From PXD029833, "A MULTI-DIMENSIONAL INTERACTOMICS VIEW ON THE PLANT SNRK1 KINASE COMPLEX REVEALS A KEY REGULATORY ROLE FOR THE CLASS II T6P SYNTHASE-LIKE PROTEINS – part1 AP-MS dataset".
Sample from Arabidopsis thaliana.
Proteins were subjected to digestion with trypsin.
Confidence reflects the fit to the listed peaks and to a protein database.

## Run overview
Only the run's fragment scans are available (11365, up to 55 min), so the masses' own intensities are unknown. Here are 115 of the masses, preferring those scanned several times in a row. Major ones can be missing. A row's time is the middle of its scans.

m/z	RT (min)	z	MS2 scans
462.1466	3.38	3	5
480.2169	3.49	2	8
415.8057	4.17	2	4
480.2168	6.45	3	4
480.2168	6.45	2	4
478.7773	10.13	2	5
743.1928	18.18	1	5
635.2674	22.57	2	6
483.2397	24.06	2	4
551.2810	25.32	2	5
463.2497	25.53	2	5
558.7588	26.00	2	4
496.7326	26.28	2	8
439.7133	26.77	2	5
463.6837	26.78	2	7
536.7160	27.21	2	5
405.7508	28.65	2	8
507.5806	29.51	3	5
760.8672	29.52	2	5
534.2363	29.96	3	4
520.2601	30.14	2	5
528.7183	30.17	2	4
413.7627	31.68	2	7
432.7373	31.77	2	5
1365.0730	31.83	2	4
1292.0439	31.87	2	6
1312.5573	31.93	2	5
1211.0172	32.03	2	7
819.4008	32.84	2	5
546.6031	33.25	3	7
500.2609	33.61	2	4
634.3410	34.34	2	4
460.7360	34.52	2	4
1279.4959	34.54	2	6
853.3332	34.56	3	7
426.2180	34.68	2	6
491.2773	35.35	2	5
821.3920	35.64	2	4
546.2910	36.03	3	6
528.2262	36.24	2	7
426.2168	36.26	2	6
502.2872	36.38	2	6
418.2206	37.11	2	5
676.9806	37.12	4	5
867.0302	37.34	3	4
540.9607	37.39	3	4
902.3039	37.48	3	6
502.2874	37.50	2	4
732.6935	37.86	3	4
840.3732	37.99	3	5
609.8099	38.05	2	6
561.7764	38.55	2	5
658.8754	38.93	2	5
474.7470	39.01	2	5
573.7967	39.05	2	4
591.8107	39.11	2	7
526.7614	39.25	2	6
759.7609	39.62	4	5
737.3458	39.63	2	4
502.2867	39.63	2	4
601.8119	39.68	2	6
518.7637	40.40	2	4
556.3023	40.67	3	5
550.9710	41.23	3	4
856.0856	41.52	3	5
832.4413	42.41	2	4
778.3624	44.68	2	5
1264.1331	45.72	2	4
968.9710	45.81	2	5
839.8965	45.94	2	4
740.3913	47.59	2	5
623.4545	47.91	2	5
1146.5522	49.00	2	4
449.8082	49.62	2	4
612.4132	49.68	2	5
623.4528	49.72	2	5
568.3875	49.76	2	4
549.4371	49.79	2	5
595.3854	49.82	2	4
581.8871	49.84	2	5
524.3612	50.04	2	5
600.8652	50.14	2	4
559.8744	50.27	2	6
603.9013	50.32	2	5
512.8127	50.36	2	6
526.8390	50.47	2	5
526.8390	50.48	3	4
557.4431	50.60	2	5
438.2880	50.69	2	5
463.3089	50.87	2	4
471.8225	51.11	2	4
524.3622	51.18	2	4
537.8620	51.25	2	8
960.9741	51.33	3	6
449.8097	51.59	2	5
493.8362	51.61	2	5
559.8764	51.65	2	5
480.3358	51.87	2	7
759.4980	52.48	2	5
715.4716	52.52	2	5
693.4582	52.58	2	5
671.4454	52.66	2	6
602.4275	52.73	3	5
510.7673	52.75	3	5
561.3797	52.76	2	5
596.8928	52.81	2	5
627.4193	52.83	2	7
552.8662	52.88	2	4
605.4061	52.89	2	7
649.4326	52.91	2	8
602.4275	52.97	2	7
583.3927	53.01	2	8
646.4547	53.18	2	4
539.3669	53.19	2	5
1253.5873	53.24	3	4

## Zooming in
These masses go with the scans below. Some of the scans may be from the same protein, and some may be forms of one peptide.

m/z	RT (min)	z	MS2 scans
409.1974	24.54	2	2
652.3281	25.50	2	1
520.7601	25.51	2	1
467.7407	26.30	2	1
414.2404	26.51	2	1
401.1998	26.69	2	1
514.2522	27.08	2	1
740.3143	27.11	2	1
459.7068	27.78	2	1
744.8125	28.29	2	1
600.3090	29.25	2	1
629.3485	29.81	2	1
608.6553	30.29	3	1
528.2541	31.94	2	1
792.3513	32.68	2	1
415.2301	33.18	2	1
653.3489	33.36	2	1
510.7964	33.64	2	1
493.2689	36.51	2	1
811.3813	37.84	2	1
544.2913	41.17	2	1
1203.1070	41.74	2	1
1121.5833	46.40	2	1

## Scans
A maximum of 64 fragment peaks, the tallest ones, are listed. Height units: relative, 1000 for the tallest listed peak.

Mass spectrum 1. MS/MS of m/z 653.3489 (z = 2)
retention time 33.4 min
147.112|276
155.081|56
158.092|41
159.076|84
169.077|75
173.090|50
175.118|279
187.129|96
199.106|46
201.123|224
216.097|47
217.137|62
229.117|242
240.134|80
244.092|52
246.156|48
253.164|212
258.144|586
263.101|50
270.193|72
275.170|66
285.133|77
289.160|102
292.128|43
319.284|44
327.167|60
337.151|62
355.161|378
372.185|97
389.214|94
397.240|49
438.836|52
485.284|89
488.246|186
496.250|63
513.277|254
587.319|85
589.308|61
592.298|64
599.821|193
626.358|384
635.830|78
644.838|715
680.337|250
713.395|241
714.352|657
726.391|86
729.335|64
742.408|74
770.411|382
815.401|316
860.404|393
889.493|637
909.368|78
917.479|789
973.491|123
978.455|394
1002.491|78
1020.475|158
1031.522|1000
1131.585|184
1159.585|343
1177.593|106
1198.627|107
Proposed peptide: LRNEISGFNQK
P(correct): 0.99
Other candidates: none in contention
From: F2J6.11 protein (F2J6.11, Q9MA70)
Matched peaks:
147.112|276 [y1]
155.081|56 [?]
158.092|41 [?]
159.076|84 [?]
169.077|75 [?]
173.090|50 [?]
175.118|279 [?]
187.129|96 [?]
199.106|46 [?]
201.123|224 [int IS]
216.097|47 [int NE-CO]
217.137|62 [?]
229.117|242 [?]
240.134|80 [?]
244.092|52 [int NE]
246.156|48 [?]
253.164|212 [b2-NH3]
258.144|586 [y2-NH3]
263.101|50 [?]
270.193|72 [b2]
275.170|66 [y2]
285.133|77 [?]
289.160|102 [?]
292.128|43 [int SGF]
319.284|44 [?]
327.167|60 [?]
337.151|62 [?]
355.161|378 [?]
372.185|97 [y3-NH3]
389.214|94 [y3]
397.240|49 [?]
438.836|52 [?]
485.284|89 [a4]
488.246|186 [?]
496.250|63 [b4-NH3]
513.277|254 [b4]
587.319|85 [?]
589.308|61 [?]
592.298|64 [?]
599.821|193 [?]
626.358|384 [b5]
635.830|78 [?]
644.838|715 [p-NH3 2+]
680.337|250 [y6]
713.395|241 [b6]
714.352|657 [?]
726.391|86 [?]
729.335|64 [?]
742.408|74 [?]
770.411|382 [b7]
815.401|316 [?]
860.404|393 [?]
889.493|637 [?]
909.368|78 [?]
917.479|789 [b8]
973.491|123 [?]
978.455|394 [?]
1002.491|78 [?]
1020.475|158 [?]
1031.522|1000 [b9]
1131.585|184 [a10]
1159.585|343 [b10]
1177.593|106 [?]
1198.627|107 [?]
Likely also present: EVVYTPGQQER (2+), giving y1 = 175.118 | b2 = 229.117 | b5 = 592.298 | y6 = 714.352 | y7 = 815.401 | y8 = 978.455 | b9 = 1002.491

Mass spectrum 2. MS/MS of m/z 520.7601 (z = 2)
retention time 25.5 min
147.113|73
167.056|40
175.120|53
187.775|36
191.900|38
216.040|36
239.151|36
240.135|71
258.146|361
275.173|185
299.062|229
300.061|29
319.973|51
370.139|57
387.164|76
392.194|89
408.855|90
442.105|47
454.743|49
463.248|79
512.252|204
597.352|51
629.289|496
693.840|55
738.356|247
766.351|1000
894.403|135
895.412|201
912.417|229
Proposed peptide: DDRLEHQK
P(correct): 0.80
Other candidates: another sequence or form, probability 0.20
From: FIP1[V]-like protein (FIPS5, F4KDH9), if the peptide is right
Matched peaks:
147.113|73 [y1]
167.056|40 [?]
175.120|53 [?]
187.775|36 [?]
191.900|38 [?]
216.040|36 [?]
239.151|36 [?]
240.135|71 [?]
258.146|361 [y2-NH3]
275.173|185 [y2]
299.062|229 [?]
300.061|29 [?]
319.973|51 [?]
370.139|57 [b3-NH3]
387.164|76 [b3]
392.194|89 [?]
408.855|90 [?]
442.105|47 [?]
454.743|49 [?]
463.248|79 [y7 2+]
512.252|204 [p-NH3 2+]
597.352|51 [?]
629.289|496 [b5]
693.840|55 [?]
738.356|247 [a6]
766.351|1000 [b6]
894.403|135 [b7]
895.412|201 [?]
912.417|229 [?]

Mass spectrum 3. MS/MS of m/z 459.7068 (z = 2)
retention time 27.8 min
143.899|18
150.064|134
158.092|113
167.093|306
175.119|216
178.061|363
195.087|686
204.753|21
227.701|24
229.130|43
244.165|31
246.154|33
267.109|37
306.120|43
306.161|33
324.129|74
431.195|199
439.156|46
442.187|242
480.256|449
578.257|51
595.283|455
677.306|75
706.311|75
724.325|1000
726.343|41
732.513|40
Proposed peptide: GHEDFSAR
P(correct): 0.99
Other candidates: none in contention
From: FIP1[V]-like protein (FIPS5, F4KDH9)
Matched peaks:
143.899|18 [?]
150.064|134 [?]
158.092|113 [y1-NH3]
167.093|306 [a2]
175.119|216 [y1]
178.061|363 [?]
195.087|686 [b2]
204.753|21 [?]
227.701|24 [?]
229.130|43 [y2-NH3]
244.165|31 [?]
246.154|33 [y2]
267.109|37 [int HE]
306.120|43 [b3-H2O]
306.161|33 [?]
324.129|74 [b3]
431.195|199 [y7 2+]
439.156|46 [b4]
442.187|242 [?]
480.256|449 [y4]
578.257|51 [y5-NH3]
595.283|455 [y5]
677.306|75 [?]
706.311|75 [y6-H2O]
724.325|1000 [y6]
726.343|41 [?]
732.513|40 [?]

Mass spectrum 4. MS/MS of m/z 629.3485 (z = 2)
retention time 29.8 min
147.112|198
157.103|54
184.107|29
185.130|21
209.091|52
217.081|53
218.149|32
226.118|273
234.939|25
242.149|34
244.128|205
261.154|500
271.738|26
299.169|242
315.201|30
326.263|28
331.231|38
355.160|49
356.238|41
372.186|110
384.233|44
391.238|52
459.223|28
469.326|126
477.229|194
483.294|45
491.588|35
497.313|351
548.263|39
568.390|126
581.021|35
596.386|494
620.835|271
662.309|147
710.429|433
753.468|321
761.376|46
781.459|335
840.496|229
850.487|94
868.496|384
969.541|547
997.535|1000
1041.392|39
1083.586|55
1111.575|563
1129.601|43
Proposed peptide: RAGVIVNASENK
P(correct): 0.99
Other candidates: none in contention
From: DNA-damage-repair/toleration protein 111 (DRT111, P42698)
Matched peaks:
147.112|198 [y1]
157.103|54 [?]
184.107|29 [?]
185.130|21 [?]
209.091|52 [?]
217.081|53 [int SE]
218.149|32 [?]
226.118|273 [?]
234.939|25 [?]
242.149|34 [?]
244.128|205 [y2-NH3]
261.154|500 [y2]
271.738|26 [?]
299.169|242 [?]
315.201|30 [?]
326.263|28 [?]
331.231|38 [?]
355.160|49 [?]
356.238|41 [a4]
372.186|110 [y3-H2O]
384.233|44 [b4]
391.238|52 [b8 2+]
459.223|28 [y4-H2O]
469.326|126 [a5]
477.229|194 [y4]
483.294|45 [?]
491.588|35 [?]
497.313|351 [b5]
548.263|39 [y5]
568.390|126 [a6]
581.021|35 [?]
596.386|494 [b6]
620.835|271 [p-NH3 2+]
662.309|147 [y6]
710.429|433 [b7]
753.468|321 [a8]
761.376|46 [y7]
781.459|335 [b8]
840.496|229 [a9]
850.487|94 [b9-H2O]
868.496|384 [b9]
969.541|547 [a10]
997.535|1000 [b10]
1041.392|39 [?]
1083.586|55 [y11-H2O]
1111.575|563 [b11]
1129.601|43 [?]

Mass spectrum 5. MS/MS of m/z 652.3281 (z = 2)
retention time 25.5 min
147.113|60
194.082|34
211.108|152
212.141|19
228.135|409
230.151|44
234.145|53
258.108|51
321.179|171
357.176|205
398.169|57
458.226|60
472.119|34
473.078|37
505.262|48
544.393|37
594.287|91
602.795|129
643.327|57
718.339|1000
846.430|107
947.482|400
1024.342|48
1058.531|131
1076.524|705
Proposed peptide: VQETKPNADSSK
P(correct): 0.99
Other candidates: none in contention
From: Transcription factor 25 (At2g46900, A0A178VSX5)
Matched peaks:
147.113|60 [y1]
194.082|34 [?]
211.108|152 [b2-NH3]
212.141|19 [int TK-H2O]
228.135|409 [b2]
230.151|44 [int TK]
234.145|53 [y2]
258.108|51 [int QE]
321.179|171 [y3]
357.176|205 [b3]
398.169|57 [int PNAD]
458.226|60 [b4]
472.119|34 [?]
473.078|37 [?]
505.262|48 [?]
544.393|37 [?]
594.287|91 [y11-NH3 2+]
602.795|129 [y11 2+]
643.327|57 [p-H2O 2+]
718.339|1000 [y7]
846.430|107 [y8]
947.482|400 [y9]
1024.342|48 [?]
1058.531|131 [?]
1076.524|705 [y10]

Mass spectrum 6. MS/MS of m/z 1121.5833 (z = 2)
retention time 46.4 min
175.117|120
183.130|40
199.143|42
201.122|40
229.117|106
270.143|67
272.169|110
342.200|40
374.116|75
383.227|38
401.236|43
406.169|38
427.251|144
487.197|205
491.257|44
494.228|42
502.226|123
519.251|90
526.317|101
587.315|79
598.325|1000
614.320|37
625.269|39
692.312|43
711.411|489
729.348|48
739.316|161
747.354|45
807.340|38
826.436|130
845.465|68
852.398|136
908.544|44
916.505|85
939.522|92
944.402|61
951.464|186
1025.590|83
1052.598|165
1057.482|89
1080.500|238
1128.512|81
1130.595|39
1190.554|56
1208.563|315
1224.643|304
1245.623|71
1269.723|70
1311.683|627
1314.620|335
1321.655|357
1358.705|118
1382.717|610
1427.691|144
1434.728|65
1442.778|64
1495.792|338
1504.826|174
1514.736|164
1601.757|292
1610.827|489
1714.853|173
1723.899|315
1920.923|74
Proposed peptide: SFGNLLDLASGDLLDIPQTPR
P(correct): 0.90
Other candidates: none in contention
From: Probable alpha,alpha-trehalose-phosphate synthase [UDP-forming] 10 (TPS10, O80738)
Matched peaks:
175.117|120 [y1]
183.130|40 [?]
199.143|42 [?]
201.122|40 [?]
229.117|106 [int LD]
270.143|67 [?]
272.169|110 [y2]
342.200|40 [int LLD]
374.116|75 [?]
383.227|38 [?]
401.236|43 [?]
406.169|38 [b4]
427.251|144 [?]
487.197|205 [?]
491.257|44 [a5]
494.228|42 [?]
502.226|123 [b5-NH3]
519.251|90 [b5]
526.317|101 [?]
587.315|79 [?]
598.325|1000 [y5]
614.320|37 [b6-H2O]
625.269|39 [?]
692.312|43 [?]
711.411|489 [y6]
729.348|48 [b7-H2O]
739.316|161 [?]
747.354|45 [b7]
807.340|38 [?]
826.436|130 [y7]
845.465|68 [?]
852.398|136 [?]
908.544|44 [?]
916.505|85 [?]
939.522|92 [y8]
944.402|61 [?]
951.464|186 [?]
1025.590|83 [?]
1052.598|165 [y9]
1057.482|89 [?]
1080.500|238 [?]
1128.512|81 [?]
1130.595|39 [?]
1190.554|56 [b12]
1208.563|315 [?]
1224.643|304 [y11]
1245.623|71 [?]
1269.723|70 [?]
1311.683|627 [y12]
1314.620|335 [?]
1321.655|357 [?]
1358.705|118 [?]
1382.717|610 [y13]
1427.691|144 [?]
1434.728|65 [?]
1442.778|64 [?]
1495.792|338 [y14]
1504.826|174 [?]
1514.736|164 [b15-NH3]
1601.757|292 [?]
1610.827|489 [y15]
1714.853|173 [?]
1723.899|315 [y16]
1920.923|74 [?]
Likely also present: LSSIILQQLDDVAGDVSGLAVK (2+), giving b2 = 201.122 | b4 = 401.236 | y9 = 845.465 | y10 = 916.505 | y12 = 1130.595 | y13 = 1245.623 | y14 = 1358.705

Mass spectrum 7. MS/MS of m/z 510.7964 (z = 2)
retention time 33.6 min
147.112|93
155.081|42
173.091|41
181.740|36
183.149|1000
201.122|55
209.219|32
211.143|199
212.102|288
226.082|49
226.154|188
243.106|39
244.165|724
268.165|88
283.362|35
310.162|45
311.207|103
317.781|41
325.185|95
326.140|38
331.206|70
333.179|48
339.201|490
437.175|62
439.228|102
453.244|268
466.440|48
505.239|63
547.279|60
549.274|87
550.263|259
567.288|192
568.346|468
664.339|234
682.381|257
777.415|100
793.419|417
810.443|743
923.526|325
Proposed peptide: PIQNPNIPK
P(correct): 0.99
Other candidates: none in contention
From: Pentatricopeptide repeat-containing protein At3g49240, mitochondrial (EMB1796, Q9M3A8)
Matched peaks:
147.112|93 [y1]
155.081|42 [?]
173.091|41 [?]
181.740|36 [?]
183.149|1000 [a2]
201.122|55 [?]
209.219|32 [?]
211.143|199 [b2]
212.102|288 [int NP]
226.082|49 [?]
226.154|188 [y2-H2O]
243.106|39 [int QN]
244.165|724 [y2]
268.165|88 [?]
283.362|35 [?]
310.162|45 [?]
311.207|103 [a3]
317.781|41 [?]
325.185|95 [int PNI]
326.140|38 [?]
331.206|70 [?]
333.179|48 [y6-NH3 2+]
339.201|490 [b3]
437.175|62 [?]
439.228|102 [int NPNI]
453.244|268 [b4]
466.440|48 [?]
505.239|63 [?]
547.279|60 [?]
549.274|87 [?]
550.263|259 [?]
567.288|192 [?]
568.346|468 [y5]
664.339|234 [b6]
682.381|257 [y6]
777.415|100 [b7]
793.419|417 [y7-NH3]
810.443|743 [y7]
923.526|325 [y8]

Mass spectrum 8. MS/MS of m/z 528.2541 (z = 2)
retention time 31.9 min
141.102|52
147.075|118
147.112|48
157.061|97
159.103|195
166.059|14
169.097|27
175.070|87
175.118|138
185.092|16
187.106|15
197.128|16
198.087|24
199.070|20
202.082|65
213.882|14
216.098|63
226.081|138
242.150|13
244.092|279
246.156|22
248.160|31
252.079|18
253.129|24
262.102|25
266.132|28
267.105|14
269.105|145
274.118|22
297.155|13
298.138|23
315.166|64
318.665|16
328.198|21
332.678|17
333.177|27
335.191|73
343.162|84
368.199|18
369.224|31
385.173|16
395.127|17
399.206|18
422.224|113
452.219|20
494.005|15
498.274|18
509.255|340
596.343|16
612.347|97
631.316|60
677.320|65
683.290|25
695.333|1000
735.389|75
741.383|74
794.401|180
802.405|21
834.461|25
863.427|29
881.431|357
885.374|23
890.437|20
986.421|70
Proposed peptide: SSSVWSSSTK
P(correct): 0.99
Other candidates: none in contention
From: DNA-damage-repair/toleration protein 111 (DRT111, P42698)
Matched peaks:
141.102|52 [?]
147.075|118 [a2]
147.112|48 [y1]
157.061|97 [b2-H2O]
159.103|195 [?]
166.059|14 [?]
169.097|27 [int SV-H2O]
175.070|87 [b2]
175.118|138 [?]
185.092|16 [?]
187.106|15 [int SV]
197.128|16 [?]
198.087|24 [?]
199.070|20 [?]
202.082|65 [?]
213.882|14 [?]
216.098|63 [?]
226.081|138 [?]
242.150|13 [?]
244.092|279 [b3-H2O]
246.156|22 [?]
248.160|31 [y2]
252.079|18 [?]
253.129|24 [?]
262.102|25 [b3]
266.132|28 [?]
267.105|14 [?]
269.105|145 [?]
274.118|22 [int WS]
297.155|13 [?]
298.138|23 [?]
315.166|64 [?]
318.665|16 [?]
328.198|21 [?]
332.678|17 [?]
333.177|27 [?]
335.191|73 [y3]
343.162|84 [b4-H2O]
368.199|18 [?]
369.224|31 [?]
385.173|16 [?]
395.127|17 [?]
399.206|18 [?]
422.224|113 [y4]
452.219|20 [?]
494.005|15 [?]
498.274|18 [?]
509.255|340 [y5]
596.343|16 [?]
612.347|97 [?]
631.316|60 [?]
677.320|65 [y6-H2O]
683.290|25 [?]
695.333|1000 [y6]
735.389|75 [?]
741.383|74 [?]
794.401|180 [y7]
802.405|21 [?]
834.461|25 [?]
863.427|29 [y8-H2O]
881.431|357 [y8]
885.374|23 [?]
890.437|20 [?]
986.421|70 [?]

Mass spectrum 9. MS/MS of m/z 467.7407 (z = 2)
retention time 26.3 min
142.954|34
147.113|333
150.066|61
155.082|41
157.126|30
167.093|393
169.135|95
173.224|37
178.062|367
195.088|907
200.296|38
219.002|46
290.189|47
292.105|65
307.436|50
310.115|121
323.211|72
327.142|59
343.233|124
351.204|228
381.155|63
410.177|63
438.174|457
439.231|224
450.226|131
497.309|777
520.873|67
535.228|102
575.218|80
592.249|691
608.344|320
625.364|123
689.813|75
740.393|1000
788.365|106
Proposed peptide: GHDQPGPVK
P(correct): 0.99
Other candidates: none in contention
From: UBP1-associated proteins 1A (UBA1A, Q9SHZ6)
Matched peaks:
142.954|34 [?]
147.113|333 [y1]
150.066|61 [?]
155.082|41 [int PG]
157.126|30 [?]
167.093|393 [a2]
169.135|95 [?]
173.224|37 [?]
178.062|367 [?]
195.088|907 [b2]
200.296|38 [?]
219.002|46 [?]
290.189|47 [?]
292.105|65 [b3-H2O]
307.436|50 [?]
310.115|121 [b3]
323.211|72 [?]
327.142|59 [?]
343.233|124 [y3]
351.204|228 [int PGPV]
381.155|63 [int HDQ]
410.177|63 [a4]
438.174|457 [b4]
439.231|224 [y8 2+]
450.226|131 [?]
497.309|777 [y5]
520.873|67 [?]
535.228|102 [b5]
575.218|80 [b6-NH3]
592.249|691 [b6]
608.344|320 [y6-NH3]
625.364|123 [y6]
689.813|75 [?]
740.393|1000 [y7]
788.365|106 [b8]

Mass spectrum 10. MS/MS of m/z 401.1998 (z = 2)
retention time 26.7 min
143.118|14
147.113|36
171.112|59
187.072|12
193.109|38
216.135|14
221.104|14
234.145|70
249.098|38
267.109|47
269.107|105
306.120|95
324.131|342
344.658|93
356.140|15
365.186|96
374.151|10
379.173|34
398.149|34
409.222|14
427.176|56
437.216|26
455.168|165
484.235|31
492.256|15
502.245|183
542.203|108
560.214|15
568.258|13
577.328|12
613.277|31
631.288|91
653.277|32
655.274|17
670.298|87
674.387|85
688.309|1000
Proposed peptide: IGEHMSK
P(correct): 0.99
Other candidates: none in contention
From: Heat shock 70 kDa protein 9, mitochondrial (HSP70-9, Q8GUM2)
Matched peaks:
143.118|14 [a2]
147.113|36 [y1]
171.112|59 [b2]
187.072|12 [int GE]
193.109|38 [?]
216.135|14 [y2-H2O]
221.104|14 [?]
234.145|70 [y2]
249.098|38 [int EH-H2O]
267.109|47 [int EH]
269.107|105 [int HM]
306.120|95 [int GEH-H2O]
324.131|342 [int GEH]
344.658|93 [y6 2+]
356.140|15 [int HMS]
365.186|96 [y3]
374.151|10 [?]
379.173|34 [?]
398.149|34 [int EHM]
409.222|14 [a4]
427.176|56 [?]
437.216|26 [b4]
455.168|165 [int GEHM]
484.235|31 [y4-H2O]
492.256|15 [?]
502.245|183 [y4]
542.203|108 [?]
560.214|15 [?]
568.258|13 [b5]
577.328|12 [?]
613.277|31 [y5-H2O]
631.288|91 [y5]
653.277|32 [?]
655.274|17 [?]
670.298|87 [y6-H2O]
674.387|85 [?]
688.309|1000 [y6]

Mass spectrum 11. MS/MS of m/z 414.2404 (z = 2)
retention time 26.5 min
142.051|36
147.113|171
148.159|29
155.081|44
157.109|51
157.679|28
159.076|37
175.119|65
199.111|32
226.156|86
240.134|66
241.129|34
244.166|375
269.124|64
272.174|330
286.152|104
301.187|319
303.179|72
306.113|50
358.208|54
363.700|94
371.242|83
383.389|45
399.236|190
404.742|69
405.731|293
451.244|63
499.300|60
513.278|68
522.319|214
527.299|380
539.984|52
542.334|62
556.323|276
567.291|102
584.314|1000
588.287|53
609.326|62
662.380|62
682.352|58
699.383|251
Proposed peptide: REIQGPK
P(correct): 0.99
Other candidates: none in contention
From: hypothetical protein (AT9943_LOCUS18664, A0A7G2F6T4)
Matched peaks:
142.051|36 [?]
147.113|171 [y1]
148.159|29 [?]
155.081|44 [int GP]
157.109|51 [?]
157.679|28 [?]
159.076|37 [?]
175.119|65 [?]
199.111|32 [?]
226.156|86 [y2-H2O]
240.134|66 [?]
241.129|34 [?]
244.166|375 [y2]
269.124|64 [b2-NH3]
272.174|330 [?]
286.152|104 [b2]
301.187|319 [y3]
303.179|72 [?]
306.113|50 [?]
358.208|54 [?]
363.700|94 [?]
371.242|83 [a3]
383.389|45 [?]
399.236|190 [b3]
404.742|69 [?]
405.731|293 [p-NH3 2+]
451.244|63 [?]
499.300|60 [a4]
513.278|68 [?]
522.319|214 [?]
527.299|380 [b4]
539.984|52 [?]
542.334|62 [y5]
556.323|276 [a5]
567.291|102 [b5-NH3]
584.314|1000 [b5]
588.287|53 [?]
609.326|62 [?]
662.380|62 [?]
682.352|58 [?]
699.383|251 [?]

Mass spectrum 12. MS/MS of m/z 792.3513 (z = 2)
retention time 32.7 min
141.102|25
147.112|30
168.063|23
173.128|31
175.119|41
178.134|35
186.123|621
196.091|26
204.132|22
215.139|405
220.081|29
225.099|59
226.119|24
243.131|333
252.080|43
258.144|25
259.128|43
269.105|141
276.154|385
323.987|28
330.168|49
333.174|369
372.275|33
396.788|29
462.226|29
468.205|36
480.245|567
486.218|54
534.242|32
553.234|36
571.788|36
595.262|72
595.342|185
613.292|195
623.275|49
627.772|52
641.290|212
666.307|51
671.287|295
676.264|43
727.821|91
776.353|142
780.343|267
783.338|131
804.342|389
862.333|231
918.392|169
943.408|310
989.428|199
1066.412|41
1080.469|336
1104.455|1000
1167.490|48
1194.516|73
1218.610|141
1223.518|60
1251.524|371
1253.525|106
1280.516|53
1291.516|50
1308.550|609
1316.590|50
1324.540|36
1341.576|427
Proposed peptide: LESSSHYNADFGKE
P(correct): 0.99
Other candidates: none in contention
From: 26S proteasome regulatory subunit S10B homolog B (RPT4B, Q9MAK9) (or a close relative)
Matched peaks:
141.102|25 [?]
147.112|30 [?]
168.063|23 [?]
173.128|31 [?]
175.119|41 [?]
178.134|35 [?]
186.123|621 [int GK]
196.091|26 [?]
204.132|22 [?]
215.139|405 [a2]
220.081|29 [?]
225.099|59 [int SH]
226.119|24 [?]
243.131|333 [b2]
252.080|43 [?]
258.144|25 [y2-H2O]
259.128|43 [y2-NH3]
269.105|141 [?]
276.154|385 [y2]
323.987|28 [?]
330.168|49 [b3]
333.174|369 [y3]
372.275|33 [?]
396.788|29 [?]
462.226|29 [y4-H2O]
468.205|36 [?]
480.245|567 [y4]
486.218|54 [b5-H2O]
534.242|32 [?]
553.234|36 [?]
571.788|36 [?]
595.262|72 [y5]
595.342|185 [?]
613.292|195 [a6]
623.275|49 [b6-H2O]
627.772|52 [y11 2+]
641.290|212 [b6]
666.307|51 [y6]
671.287|295 [y12 2+]
676.264|43 [?]
727.821|91 [?]
776.353|142 [a7]
780.343|267 [y7]
783.338|131 [p-H2O 2+]
804.342|389 [b7]
862.333|231 [?]
918.392|169 [b8]
943.408|310 [y8]
989.428|199 [b9]
1066.412|41 [?]
1080.469|336 [y9]
1104.455|1000 [b10]
1167.490|48 [y10]
1194.516|73 [?]
1218.610|141 [?]
1223.518|60 [?]
1251.524|371 [b11]
1253.525|106 [?]
1280.516|53 [?]
1291.516|50 [b12-NH3]
1308.550|609 [b12]
1316.590|50 [?]
1324.540|36 [y12-NH3]
1341.576|427 [y12]

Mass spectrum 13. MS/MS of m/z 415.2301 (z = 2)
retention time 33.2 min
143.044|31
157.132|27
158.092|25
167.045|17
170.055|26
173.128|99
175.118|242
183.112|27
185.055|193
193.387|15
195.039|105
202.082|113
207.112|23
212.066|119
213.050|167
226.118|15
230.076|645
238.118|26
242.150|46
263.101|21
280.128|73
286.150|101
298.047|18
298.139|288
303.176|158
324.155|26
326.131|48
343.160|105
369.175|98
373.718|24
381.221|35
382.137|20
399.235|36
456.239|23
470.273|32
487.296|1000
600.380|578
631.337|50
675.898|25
Proposed peptide: DNLALQR
P(correct): 0.95
Other candidates: none in contention
From: Heat shock 70 kDa protein 9, mitochondrial (HSP70-9, Q8GUM2)
Matched peaks:
143.044|31 [?]
157.132|27 [?]
158.092|25 [y1-NH3]
167.045|17 [?]
170.055|26 [?]
173.128|99 [?]
175.118|242 [y1]
183.112|27 [?]
185.055|193 [?]
193.387|15 [?]
195.039|105 [?]
202.082|113 [a2]
207.112|23 [?]
212.066|119 [b2-H2O]
213.050|167 [b2-NH3]
226.118|15 [?]
230.076|645 [b2]
238.118|26 [?]
242.150|46 [int LQ]
263.101|21 [?]
280.128|73 [?]
286.150|101 [y2-NH3]
298.047|18 [?]
298.139|288 [?]
303.176|158 [y2]
324.155|26 [?]
326.131|48 [b3-NH3]
343.160|105 [b3]
369.175|98 [?]
373.718|24 [?]
381.221|35 [?]
382.137|20 [?]
399.235|36 [y3-NH3]
456.239|23 [?]
470.273|32 [y4-NH3]
487.296|1000 [y4]
600.380|578 [y5]
631.337|50 [?]
675.898|25 [?]

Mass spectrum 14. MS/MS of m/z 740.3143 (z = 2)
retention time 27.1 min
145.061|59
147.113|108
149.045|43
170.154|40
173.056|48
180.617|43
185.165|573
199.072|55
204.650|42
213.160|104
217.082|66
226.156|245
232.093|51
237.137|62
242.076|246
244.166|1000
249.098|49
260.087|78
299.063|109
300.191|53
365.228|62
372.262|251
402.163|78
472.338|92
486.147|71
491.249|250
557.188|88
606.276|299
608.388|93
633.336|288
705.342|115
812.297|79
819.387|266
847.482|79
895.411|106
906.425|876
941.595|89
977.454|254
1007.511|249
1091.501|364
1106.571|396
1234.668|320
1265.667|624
Proposed peptide: DGSENASNVDSEQK
P(correct): 0.99
Other candidates: none in contention
From: U1-type domain-containing protein (Q8LFS1)
Matched peaks:
145.061|59 [a2]
147.113|108 [y1]
149.045|43 [?]
170.154|40 [?]
173.056|48 [b2]
180.617|43 [?]
185.165|573 [?]
199.072|55 [?]
204.650|42 [?]
213.160|104 [?]
217.082|66 [?]
226.156|245 [?]
232.093|51 [a3]
237.137|62 [?]
242.076|246 [b3-H2O]
244.166|1000 [?]
249.098|49 [?]
260.087|78 [b3]
299.063|109 [?]
300.191|53 [?]
365.228|62 [?]
372.262|251 [?]
402.163|78 [int SENA]
472.338|92 [?]
486.147|71 [b5-NH3]
491.249|250 [y4]
557.188|88 [b6-NH3]
606.276|299 [y5]
608.388|93 [?]
633.336|288 [?]
705.342|115 [y6]
812.297|79 [?]
819.387|266 [y7]
847.482|79 [?]
895.411|106 [?]
906.425|876 [y8]
941.595|89 [?]
977.454|254 [y9]
1007.511|249 [?]
1091.501|364 [y10]
1106.571|396 [?]
1234.668|320 [?]
1265.667|624 [?]
Likely also present: LVSGEQQQHVKPK (2+), giving b2 = 213.160 | y2 = 244.166 | b3 = 300.191 | y3 = 372.262 | y5 = 608.388 | b10 = 1106.571 | y11 = 1265.667

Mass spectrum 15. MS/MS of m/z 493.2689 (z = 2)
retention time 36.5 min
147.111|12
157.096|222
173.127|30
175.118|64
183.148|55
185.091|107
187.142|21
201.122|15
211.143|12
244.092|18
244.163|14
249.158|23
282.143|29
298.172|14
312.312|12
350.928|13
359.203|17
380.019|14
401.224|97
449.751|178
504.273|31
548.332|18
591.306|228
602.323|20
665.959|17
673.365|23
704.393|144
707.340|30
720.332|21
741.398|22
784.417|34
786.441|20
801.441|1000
Proposed peptide: SPPLSSLER
P(correct): 0.99
Other candidates: none in contention
From: bZIP transcription factor 30 (BZIP30, Q9SIG8)
Matched peaks:
147.111|12 [?]
157.096|222 [a2]
173.127|30 [int LS-CO]
175.118|64 [y1]
183.148|55 [int PL-CO]
185.091|107 [b2]
187.142|21 [?]
201.122|15 [int LS]
211.143|12 [int PL]
244.092|18 [?]
244.163|14 [?]
249.158|23 [?]
282.143|29 [b3]
298.172|14 [int PLS]
312.312|12 [?]
350.928|13 [?]
359.203|17 [?]
380.019|14 [?]
401.224|97 [y7 2+]
449.751|178 [y8 2+]
504.273|31 [y4]
548.332|18 [?]
591.306|228 [y5]
602.323|20 [?]
665.959|17 [?]
673.365|23 [?]
704.393|144 [y6]
707.340|30 [?]
720.332|21 [?]
741.398|22 [?]
784.417|34 [y7-NH3]
786.441|20 [?]
801.441|1000 [y7]

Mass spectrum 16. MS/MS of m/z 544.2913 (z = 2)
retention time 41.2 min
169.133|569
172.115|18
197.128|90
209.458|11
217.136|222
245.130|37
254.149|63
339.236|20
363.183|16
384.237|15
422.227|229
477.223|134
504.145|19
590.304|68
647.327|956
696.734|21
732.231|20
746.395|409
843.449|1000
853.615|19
Proposed peptide: IMPVGINMGR
P(correct): 0.99
Other candidates: none in contention
From: Probable alpha,alpha-trehalose-phosphate synthase [UDP-forming] 7 (TPS7, Q9LMI0)
Matched peaks:
169.133|569 [int PV-CO]
172.115|18 [?]
197.128|90 [int PV]
209.458|11 [?]
217.136|222 [a2]
245.130|37 [b2]
254.149|63 [int PVG]
339.236|20 [?]
363.183|16 [y3]
384.237|15 [?]
422.227|229 [y8 2+]
477.223|134 [y4]
504.145|19 [?]
590.304|68 [y5]
647.327|956 [y6]
696.734|21 [?]
732.231|20 [?]
746.395|409 [y7]
843.449|1000 [y8]
853.615|19 [?]

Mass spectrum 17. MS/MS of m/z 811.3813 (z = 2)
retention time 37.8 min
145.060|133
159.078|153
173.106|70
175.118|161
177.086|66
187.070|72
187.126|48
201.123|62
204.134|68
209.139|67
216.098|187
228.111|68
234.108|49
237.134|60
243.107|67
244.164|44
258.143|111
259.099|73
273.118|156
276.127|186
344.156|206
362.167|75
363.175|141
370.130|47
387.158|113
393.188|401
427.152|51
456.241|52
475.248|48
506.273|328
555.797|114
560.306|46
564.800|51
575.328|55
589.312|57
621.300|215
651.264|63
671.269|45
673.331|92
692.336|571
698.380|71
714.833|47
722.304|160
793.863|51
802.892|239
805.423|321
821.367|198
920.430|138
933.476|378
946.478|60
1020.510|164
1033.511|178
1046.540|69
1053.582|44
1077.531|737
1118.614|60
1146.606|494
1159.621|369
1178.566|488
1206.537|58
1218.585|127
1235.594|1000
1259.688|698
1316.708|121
Proposed peptide: SGNQGTGSQIADISMR
P(correct): 0.99
Other candidates: none in contention
From: UBP1-associated protein 2C (UBA2C, Q9LKA4)
Matched peaks:
145.060|133 [b2]
159.078|153 [?]
173.106|70 [?]
175.118|161 [y1]
177.086|66 [?]
187.070|72 [int AD]
187.126|48 [?]
201.123|62 [int IS]
204.134|68 [?]
209.139|67 [?]
216.098|187 [int SQ]
228.111|68 [?]
234.108|49 [?]
237.134|60 [?]
243.107|67 [int NQ]
244.164|44 [?]
258.143|111 [?]
259.099|73 [b3]
273.118|156 [int GSQ]
276.127|186 [?]
344.156|206 [int QGTG]
362.167|75 [?]
363.175|141 [?]
370.130|47 [b4-NH3]
387.158|113 [b4]
393.188|401 [y3]
427.152|51 [b5-NH3]
456.241|52 [?]
475.248|48 [?]
506.273|328 [y4]
555.797|114 [?]
560.306|46 [?]
564.800|51 [?]
575.328|55 [?]
589.312|57 [?]
621.300|215 [y5]
651.264|63 [?]
671.269|45 [b8-H2O]
673.331|92 [y13-H2O 2+]
692.336|571 [y6]
698.380|71 [?]
714.833|47 [?]
722.304|160 [?]
793.863|51 [?]
802.892|239 [?]
805.423|321 [y7]
821.367|198 [?]
920.430|138 [?]
933.476|378 [y8]
946.478|60 [?]
1020.510|164 [y9]
1033.511|178 [?]
1046.540|69 [?]
1053.582|44 [?]
1077.531|737 [y10]
1118.614|60 [?]
1146.606|494 [?]
1159.621|369 [?]
1178.566|488 [y11]
1206.537|58 [?]
1218.585|127 [y12-NH3]
1235.594|1000 [y12]
1259.688|698 [?]
1316.708|121 [?]

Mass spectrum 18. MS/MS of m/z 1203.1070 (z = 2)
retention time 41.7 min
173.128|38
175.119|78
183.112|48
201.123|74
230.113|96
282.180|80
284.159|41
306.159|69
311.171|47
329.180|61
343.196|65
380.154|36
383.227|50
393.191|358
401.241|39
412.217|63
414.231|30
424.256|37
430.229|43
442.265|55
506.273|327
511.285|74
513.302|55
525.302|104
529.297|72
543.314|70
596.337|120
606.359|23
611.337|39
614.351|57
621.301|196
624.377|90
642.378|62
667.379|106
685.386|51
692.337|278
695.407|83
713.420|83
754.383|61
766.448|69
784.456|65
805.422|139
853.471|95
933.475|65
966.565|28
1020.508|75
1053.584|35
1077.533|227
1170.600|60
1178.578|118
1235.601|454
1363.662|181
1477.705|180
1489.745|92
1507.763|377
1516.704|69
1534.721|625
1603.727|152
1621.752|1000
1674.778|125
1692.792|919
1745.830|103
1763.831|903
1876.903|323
Compared with scan 17, the neutral mass is about 783.45 Da heavier. Recurring here: that scan's y5, y6, y7, y8, y9, y10, y11 and y12. Shifted by that mass: scan 17's b4 to 1170.600 (b12 here).
Proposed peptide: VTVTQLAASGNQGTGSQIADISMR
P(correct): 0.99
Other candidates: none in contention
From: UBP1-associated protein 2C (UBA2C, Q9LKA4)
Matched peaks:
173.128|38 [a2]
175.119|78 [y1]
183.112|48 [b2-H2O]
201.123|74 [b2]
230.113|96 [int TQ]
282.180|80 [b3-H2O]
284.159|41 [?]
306.159|69 [y2]
311.171|47 [int VTQ-H2O]
329.180|61 [int VTQ]
343.196|65 [int TQL]
380.154|36 [?]
383.227|50 [b4-H2O]
393.191|358 [y3]
401.241|39 [b4]
412.217|63 [?]
414.231|30 [int TQLA]
424.256|37 [?]
430.229|43 [int TVTQ]
442.265|55 [int VTQL]
506.273|327 [y4]
511.285|74 [b5-H2O]
513.302|55 [?]
525.302|104 [?]
529.297|72 [b5]
543.314|70 [?]
596.337|120 [?]
606.359|23 [?]
611.337|39 [?]
614.351|57 [?]
621.301|196 [y5]
624.377|90 [b6-H2O]
642.378|62 [b6]
667.379|106 [?]
685.386|51 [?]
692.337|278 [y6]
695.407|83 [b7-H2O]
713.420|83 [b7]
754.383|61 [?]
766.448|69 [b8-H2O]
784.456|65 [b8]
805.422|139 [y7]
853.471|95 [b9-H2O]
933.475|65 [y8]
966.565|28 [?]
1020.508|75 [y9]
1053.584|35 [?]
1077.533|227 [y10]
1170.600|60 [b12]
1178.578|118 [y11]
1235.601|454 [y12]
1363.662|181 [y13]
1477.705|180 [y14]
1489.745|92 [?]
1507.763|377 [?]
1516.704|69 [y15-H2O]
1534.721|625 [y15]
1603.727|152 [?]
1621.752|1000 [y16]
1674.778|125 [y17-H2O]
1692.792|919 [y17]
1745.830|103 [y18-H2O]
1763.831|903 [y18]
1876.903|323 [y19]

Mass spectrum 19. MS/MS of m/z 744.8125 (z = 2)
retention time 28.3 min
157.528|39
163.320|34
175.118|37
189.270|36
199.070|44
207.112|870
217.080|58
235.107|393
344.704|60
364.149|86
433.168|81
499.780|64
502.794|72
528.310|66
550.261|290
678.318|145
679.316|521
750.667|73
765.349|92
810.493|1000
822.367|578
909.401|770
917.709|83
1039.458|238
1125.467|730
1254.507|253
Proposed peptide: SFESESGSQGGSSSR
P(correct): 0.99
Other candidates: none in contention
From: Transcription factor 25 (At2g46900, A0A178VSX5)
Matched peaks:
157.528|39 [?]
163.320|34 [?]
175.118|37 [y1]
189.270|36 [?]
199.070|44 [int ES-H2O]
207.112|870 [a2]
217.080|58 [int ES]
235.107|393 [b2]
344.704|60 [?]
364.149|86 [b3]
433.168|81 [b4-H2O]
499.780|64 [?]
502.794|72 [?]
528.310|66 [?]
550.261|290 [y6]
678.318|145 [y7]
679.316|521 [?]
750.667|73 [?]
765.349|92 [y8]
810.493|1000 [?]
822.367|578 [y9]
909.401|770 [y10]
917.709|83 [?]
1039.458|238 [?]
1125.467|730 [y12]
1254.507|253 [y13]

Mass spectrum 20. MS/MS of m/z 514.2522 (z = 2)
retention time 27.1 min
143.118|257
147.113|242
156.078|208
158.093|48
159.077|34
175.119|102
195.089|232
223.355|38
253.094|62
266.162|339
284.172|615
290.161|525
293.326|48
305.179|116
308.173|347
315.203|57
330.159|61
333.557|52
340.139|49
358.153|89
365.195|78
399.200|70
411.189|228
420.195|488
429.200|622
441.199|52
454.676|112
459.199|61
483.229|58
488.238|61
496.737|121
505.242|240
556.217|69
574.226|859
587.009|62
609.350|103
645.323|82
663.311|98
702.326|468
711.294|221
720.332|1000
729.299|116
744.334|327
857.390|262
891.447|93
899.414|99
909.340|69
Proposed peptide: GIHGYTDHK
P(correct): 0.99
Other candidates: none in contention
From: Zinc finger CCCH domain-containing protein 51 (At5g06420, Q9FNG6) (or a close relative)
Matched peaks:
143.118|257 [a2]
147.113|242 [y1]
156.078|208 [?]
158.093|48 [?]
159.077|34 [?]
175.119|102 [?]
195.089|232 [int HG]
223.355|38 [?]
253.094|62 [int DH]
266.162|339 [y2-H2O]
284.172|615 [y2]
290.161|525 [b3-H2O]
293.326|48 [?]
305.179|116 [?]
308.173|347 [b3]
315.203|57 [?]
330.159|61 [?]
333.557|52 [?]
340.139|49 [?]
358.153|89 [int HGY]
365.195|78 [b4]
399.200|70 [y3]
411.189|228 [?]
420.195|488 [y7-H2O 2+]
429.200|622 [y7 2+]
441.199|52 [b8 2+]
454.676|112 [?]
459.199|61 [int HGYT]
483.229|58 [?]
488.238|61 [?]
496.737|121 [?]
505.242|240 [?]
556.217|69 [?]
574.226|859 [?]
587.009|62 [?]
609.350|103 [?]
645.323|82 [?]
663.311|98 [y5]
702.326|468 [y6-H2O]
711.294|221 [?]
720.332|1000 [y6]
729.299|116 [?]
744.334|327 [b7]
857.390|262 [y7]
891.447|93 [?]
899.414|99 [?]
909.340|69 [?]

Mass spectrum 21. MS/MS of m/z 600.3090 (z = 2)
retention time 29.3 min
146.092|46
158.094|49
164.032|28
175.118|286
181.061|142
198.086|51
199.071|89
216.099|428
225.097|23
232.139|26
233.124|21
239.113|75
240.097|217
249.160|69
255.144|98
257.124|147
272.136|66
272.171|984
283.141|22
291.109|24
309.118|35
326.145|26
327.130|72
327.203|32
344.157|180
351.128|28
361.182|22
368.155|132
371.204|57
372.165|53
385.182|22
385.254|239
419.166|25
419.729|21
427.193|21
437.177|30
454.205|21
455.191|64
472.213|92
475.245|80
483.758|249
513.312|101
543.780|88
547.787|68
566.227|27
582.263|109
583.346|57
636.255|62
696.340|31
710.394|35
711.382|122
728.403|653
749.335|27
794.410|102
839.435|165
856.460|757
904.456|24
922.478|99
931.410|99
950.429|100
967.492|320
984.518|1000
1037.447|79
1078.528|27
Proposed peptide: SQQQQSQIPR
P(correct): 0.99
Other candidates: none in contention
From: Pentatricopeptide repeat-containing protein At3g49240, mitochondrial (EMB1796, Q9M3A8)
Matched peaks:
146.092|46 [?]
158.094|49 [y1-NH3]
164.032|28 [?]
175.118|286 [y1]
181.061|142 [?]
198.086|51 [b2-H2O]
199.071|89 [b2-NH3]
216.099|428 [b2]
225.097|23 [?]
232.139|26 [?]
233.124|21 [?]
239.113|75 [?]
240.097|217 [?]
249.160|69 [?]
255.144|98 [y2-NH3]
257.124|147 [int QQ]
272.136|66 [?]
272.171|984 [y2]
283.141|22 [?]
291.109|24 [?]
309.118|35 [?]
326.145|26 [b3-H2O]
327.130|72 [b3-NH3]
327.203|32 [?]
344.157|180 [b3]
351.128|28 [?]
361.182|22 [?]
368.155|132 [?]
371.204|57 [?]
372.165|53 [?]
385.182|22 [int QQQ]
385.254|239 [y3]
419.166|25 [?]
419.729|21 [y7-H2O 2+]
427.193|21 [?]
437.177|30 [?]
454.205|21 [b4-H2O]
455.191|64 [b4-NH3]
472.213|92 [b4]
475.245|80 [?]
483.758|249 [y8-H2O 2+]
513.312|101 [y4]
543.780|88 [?]
547.787|68 [y9-H2O 2+]
566.227|27 [?]
582.263|109 [b5-H2O]
583.346|57 [?]
636.255|62 [?]
696.340|31 [?]
710.394|35 [y6-H2O]
711.382|122 [y6-NH3]
728.403|653 [y6]
749.335|27 [?]
794.410|102 [?]
839.435|165 [y7-NH3]
856.460|757 [y7]
904.456|24 [?]
922.478|99 [?]
931.410|99 [?]
950.429|100 [?]
967.492|320 [y8-NH3]
984.518|1000 [y8]
1037.447|79 [?]
1078.528|27 [?]

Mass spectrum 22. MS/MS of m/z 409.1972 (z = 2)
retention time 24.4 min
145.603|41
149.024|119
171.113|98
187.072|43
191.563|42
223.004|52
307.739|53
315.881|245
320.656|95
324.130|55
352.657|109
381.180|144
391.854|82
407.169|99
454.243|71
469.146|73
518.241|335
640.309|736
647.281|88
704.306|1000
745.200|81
Compared with scan 10, this peptide measures about 15.99 Da heavier. Shared peaks include that scan's b2. Shifted by that mass, divided by the ion's charge: scan 10's y3 to 381.180, y4 to 518.241, y5 to 647.281, y6 to 704.306, y6 2+ to 352.657.
Proposed peptide: IGEHM(+15.99)SK
P(correct): 0.99
Other candidates: none in contention
From: Heat shock 70 kDa protein 9, mitochondrial (HSP70-9, Q8GUM2)
Matched peaks:
145.603|41 [?]
149.024|119 [?]
171.113|98 [b2]
187.072|43 [int GE]
191.563|42 [?]
223.004|52 [?]
307.739|53 [?]
315.881|245 [?]
320.656|95 [y6-CH4SO 2+]
324.130|55 [int GEH]
352.657|109 [y6 2+]
381.180|144 [y3]
391.854|82 [?]
407.169|99 [?]
454.243|71 [y4-CH4SO]
469.146|73 [?]
518.241|335 [y4]
640.309|736 [y6-CH4SO]
647.281|88 [y5]
704.306|1000 [y6]
745.200|81 [?]

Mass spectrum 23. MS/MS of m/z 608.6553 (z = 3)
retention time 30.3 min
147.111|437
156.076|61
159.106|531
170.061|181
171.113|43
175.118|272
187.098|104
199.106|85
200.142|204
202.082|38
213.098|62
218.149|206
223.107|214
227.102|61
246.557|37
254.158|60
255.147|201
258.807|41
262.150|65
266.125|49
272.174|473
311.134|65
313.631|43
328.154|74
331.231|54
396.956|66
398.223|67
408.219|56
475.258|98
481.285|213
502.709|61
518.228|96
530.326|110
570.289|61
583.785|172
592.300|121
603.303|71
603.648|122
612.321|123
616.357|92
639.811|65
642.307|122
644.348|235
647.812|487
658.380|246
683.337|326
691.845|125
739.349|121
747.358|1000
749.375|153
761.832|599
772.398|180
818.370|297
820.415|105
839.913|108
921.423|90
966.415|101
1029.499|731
Proposed peptide: RPLNYQQEHQAQIAK
P(correct): 0.99
Other candidates: none in contention
From: Cyclin-dependent kinases regulatory subunit 2 (CKS2, Q9SJJ5)
Matched peaks:
147.111|437 [y1]
156.076|61 [?]
159.106|531 [?]
170.061|181 [?]
171.113|43 [?]
175.118|272 [b3-H2O 2+]
187.098|104 [?]
199.106|85 [?]
200.142|204 [?]
202.082|38 [?]
213.098|62 [?]
218.149|206 [y2]
223.107|214 [?]
227.102|61 [?]
246.557|37 [?]
254.158|60 [b2]
255.147|201 [?]
258.807|41 [?]
262.150|65 [?]
266.125|49 [int HQ]
272.174|473 [?]
311.134|65 [?]
313.631|43 [?]
328.154|74 [?]
331.231|54 [y3]
396.956|66 [?]
398.223|67 [y7 2+]
408.219|56 [?]
475.258|98 [?]
481.285|213 [b4]
502.709|61 [?]
518.228|96 [?]
530.326|110 [y5]
570.289|61 [?]
583.785|172 [b9 2+]
592.300|121 [?]
603.303|71 [?]
603.648|122 [?]
612.321|123 [?]
616.357|92 [?]
639.811|65 [?]
642.307|122 [?]
644.348|235 [b5]
647.812|487 [b10 2+]
658.380|246 [y6]
683.337|326 [b11 2+]
691.845|125 [?]
739.349|121 [?]
747.358|1000 [b12 2+]
749.375|153 [?]
761.832|599 [?]
772.398|180 [b6]
818.370|297 [?]
820.415|105 [?]
839.913|108 [?]
921.423|90 [?]
966.415|101 [?]
1029.499|731 [b8]

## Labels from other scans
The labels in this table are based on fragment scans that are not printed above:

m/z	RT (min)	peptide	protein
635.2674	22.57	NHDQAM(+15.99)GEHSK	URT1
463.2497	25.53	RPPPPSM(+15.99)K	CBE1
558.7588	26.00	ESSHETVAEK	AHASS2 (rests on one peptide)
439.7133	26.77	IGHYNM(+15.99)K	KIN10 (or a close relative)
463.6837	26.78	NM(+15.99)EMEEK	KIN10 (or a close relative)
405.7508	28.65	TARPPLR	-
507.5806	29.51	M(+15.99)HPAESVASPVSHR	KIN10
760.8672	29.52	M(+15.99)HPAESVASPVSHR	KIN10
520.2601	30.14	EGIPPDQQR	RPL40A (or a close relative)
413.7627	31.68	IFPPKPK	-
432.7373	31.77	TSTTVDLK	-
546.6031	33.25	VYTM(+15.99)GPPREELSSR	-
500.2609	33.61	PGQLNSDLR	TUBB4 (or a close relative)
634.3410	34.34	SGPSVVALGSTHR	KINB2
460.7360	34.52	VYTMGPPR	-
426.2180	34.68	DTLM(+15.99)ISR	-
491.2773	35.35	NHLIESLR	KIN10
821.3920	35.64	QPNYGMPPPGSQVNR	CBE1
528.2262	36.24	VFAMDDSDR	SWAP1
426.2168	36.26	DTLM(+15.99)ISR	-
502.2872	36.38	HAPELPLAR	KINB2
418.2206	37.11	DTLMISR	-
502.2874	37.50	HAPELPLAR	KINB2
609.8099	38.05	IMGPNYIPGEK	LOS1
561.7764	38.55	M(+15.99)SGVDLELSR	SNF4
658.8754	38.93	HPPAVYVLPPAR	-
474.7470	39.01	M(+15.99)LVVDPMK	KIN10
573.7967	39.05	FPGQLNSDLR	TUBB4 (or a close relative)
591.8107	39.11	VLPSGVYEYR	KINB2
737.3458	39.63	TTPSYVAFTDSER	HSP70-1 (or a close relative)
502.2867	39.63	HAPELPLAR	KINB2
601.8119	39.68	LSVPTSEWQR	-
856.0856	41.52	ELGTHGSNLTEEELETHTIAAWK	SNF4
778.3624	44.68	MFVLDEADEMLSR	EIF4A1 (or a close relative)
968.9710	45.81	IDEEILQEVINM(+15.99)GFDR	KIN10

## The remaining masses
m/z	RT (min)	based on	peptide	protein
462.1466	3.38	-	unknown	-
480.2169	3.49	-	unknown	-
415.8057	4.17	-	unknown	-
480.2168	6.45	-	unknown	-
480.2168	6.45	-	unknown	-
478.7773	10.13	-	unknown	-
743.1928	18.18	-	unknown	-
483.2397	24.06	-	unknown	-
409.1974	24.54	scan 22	IGEHM(+15.99)SK	HSP70-9
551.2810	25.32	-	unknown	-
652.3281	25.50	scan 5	VQETKPNADSSK	Transcription factor 25 (A0A178VSX5)
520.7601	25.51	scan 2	DDRLEHQK (uncertain)	FIPS5, if the peptide is right
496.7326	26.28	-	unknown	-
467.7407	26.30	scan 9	GHDQPGPVK	UBA1A
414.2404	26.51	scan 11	REIQGPK	hypothetical protein (A0A7G2F6T4)
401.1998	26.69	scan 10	IGEHMSK	HSP70-9
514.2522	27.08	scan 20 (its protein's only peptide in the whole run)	GIHGYTDHK	At5g06420 (or a close relative) (rests on one peptide)
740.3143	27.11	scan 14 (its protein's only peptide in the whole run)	DGSENASNVDSEQK	U1-type domain-containing protein (Q8LFS1) (rests on one peptide)
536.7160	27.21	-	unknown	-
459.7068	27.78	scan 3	GHEDFSAR	FIPS5
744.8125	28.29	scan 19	SFESESGSQGGSSSR	Transcription factor 25 (A0A178VSX5)
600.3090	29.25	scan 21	SQQQQSQIPR	EMB1796
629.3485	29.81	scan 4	RAGVIVNASENK	DRT111
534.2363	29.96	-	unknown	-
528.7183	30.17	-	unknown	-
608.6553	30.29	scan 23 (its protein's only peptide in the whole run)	RPLNYQQEHQAQIAK	CKS2 (rests on one peptide)
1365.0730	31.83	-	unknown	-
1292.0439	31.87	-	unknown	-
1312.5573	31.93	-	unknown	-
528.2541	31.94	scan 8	SSSVWSSSTK	DRT111
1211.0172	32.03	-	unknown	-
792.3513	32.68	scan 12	LESSSHYNADFGKE	RPT4B (or a close relative)
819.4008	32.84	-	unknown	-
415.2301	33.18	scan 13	DNLALQR	HSP70-9
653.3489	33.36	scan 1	LRNEISGFNQK	F2J6.11
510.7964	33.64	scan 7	PIQNPNIPK	EMB1796
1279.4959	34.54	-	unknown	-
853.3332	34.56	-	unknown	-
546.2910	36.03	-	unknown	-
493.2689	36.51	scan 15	SPPLSSLER	BZIP30
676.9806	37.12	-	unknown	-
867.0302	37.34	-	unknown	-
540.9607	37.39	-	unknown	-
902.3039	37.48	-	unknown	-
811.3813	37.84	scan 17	SGNQGTGSQIADISMR	UBA2C
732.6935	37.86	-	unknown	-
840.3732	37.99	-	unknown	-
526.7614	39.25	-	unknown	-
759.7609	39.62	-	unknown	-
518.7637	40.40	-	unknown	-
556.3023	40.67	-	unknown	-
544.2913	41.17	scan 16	IMPVGINMGR	TPS7
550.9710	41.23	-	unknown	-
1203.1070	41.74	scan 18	VTVTQLAASGNQGTGSQIADISMR	UBA2C
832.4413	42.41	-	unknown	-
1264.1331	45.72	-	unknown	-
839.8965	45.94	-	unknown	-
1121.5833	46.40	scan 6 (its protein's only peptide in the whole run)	SFGNLLDLASGDLLDIPQTPR	TPS10 (rests on one peptide)
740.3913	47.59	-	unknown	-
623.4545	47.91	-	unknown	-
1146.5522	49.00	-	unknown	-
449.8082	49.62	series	probably an ethoxylated polymer, one of a series with steps of C2H4O	-
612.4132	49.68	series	probably an ethoxylated polymer, one of a series with steps of C2H4O	-
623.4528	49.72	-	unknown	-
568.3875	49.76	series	probably an ethoxylated polymer, one of a series with steps of C2H4O	-
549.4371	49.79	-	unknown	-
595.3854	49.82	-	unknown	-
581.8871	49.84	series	probably an ethoxylated polymer, one of a series with steps of C2H4O	-
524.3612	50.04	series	probably an ethoxylated polymer, one of a series with steps of C2H4O	-
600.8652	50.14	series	probably an ethoxylated polymer, one of a series with steps of C2H4O	-
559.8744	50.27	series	probably an ethoxylated polymer, one of a series with steps of C2H4O	-
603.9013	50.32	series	probably an ethoxylated polymer, one of a series with steps of C2H4O	-
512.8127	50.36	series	probably an ethoxylated polymer, one of a series with steps of C2H4O	-
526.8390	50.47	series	probably an ethoxylated polymer, one of a series with steps of C2H4O	-
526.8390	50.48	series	probably an ethoxylated polymer, one of a series with steps of C2H4O	-
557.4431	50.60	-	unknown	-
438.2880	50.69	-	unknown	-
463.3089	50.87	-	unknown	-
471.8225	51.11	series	probably an ethoxylated polymer, one of a series with steps of C2H4O	-
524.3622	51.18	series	probably an ethoxylated polymer, one of a series with steps of C2H4O	-
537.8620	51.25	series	probably an ethoxylated polymer, one of a series with steps of C2H4O	-
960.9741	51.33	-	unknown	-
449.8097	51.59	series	probably an ethoxylated polymer, one of a series with steps of C2H4O	-
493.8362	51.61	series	probably an ethoxylated polymer, one of a series with steps of C2H4O	-
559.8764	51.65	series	probably an ethoxylated polymer, one of a series with steps of C2H4O	-
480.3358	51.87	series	probably an ethoxylated polymer, one of a series with steps of C2H4O	-
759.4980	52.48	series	probably an ethoxylated polymer, one of a series with steps of C2H4O	-
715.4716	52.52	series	probably an ethoxylated polymer, one of a series with steps of C2H4O	-
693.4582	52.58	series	probably an ethoxylated polymer, one of a series with steps of C2H4O	-
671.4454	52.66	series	probably an ethoxylated polymer, one of a series with steps of C2H4O	-
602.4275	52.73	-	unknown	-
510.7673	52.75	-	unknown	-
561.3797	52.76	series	probably an ethoxylated polymer, one of a series with steps of C2H4O	-
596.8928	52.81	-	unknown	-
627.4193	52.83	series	probably an ethoxylated polymer, one of a series with steps of C2H4O	-
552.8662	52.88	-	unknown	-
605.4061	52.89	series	probably an ethoxylated polymer, one of a series with steps of C2H4O	-
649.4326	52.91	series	probably an ethoxylated polymer, one of a series with steps of C2H4O	-
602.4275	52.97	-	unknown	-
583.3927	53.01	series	probably an ethoxylated polymer, one of a series with steps of C2H4O	-
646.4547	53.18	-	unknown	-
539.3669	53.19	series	probably an ethoxylated polymer, one of a series with steps of C2H4O	-
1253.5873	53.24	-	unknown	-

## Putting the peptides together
- Scans 4 and 8: 2 peptides of DNA-damage-repair/toleration protein 111 (DRT111, P42698). These scans cover residues 22-31 and 252-263 of its 387 residues.
- Scans 5 and 19: 2 peptides of Transcription factor 25 (At2g46900, A0A178VSX5). These scans cover residues 126-137 and 169-183 of its 627 residues.
- Scans 7 and 21: 2 peptides of Pentatricopeptide repeat-containing protein At3g49240, mitochondrial (EMB1796, Q9M3A8). These scans cover residues 65-83 of its 629 residues.
- Scans 10, 13 and 22: 2 peptides of Heat shock 70 kDa protein 9, mitochondrial (HSP70-9, Q8GUM2). These scans cover residues 299-305 and 642-648 of its 682 residues.
- Scans 17 and 18: 2 peptides of UBP1-associated protein 2C (UBA2C, Q9LKA4). These scans cover residues 144-167 of its 404 residues.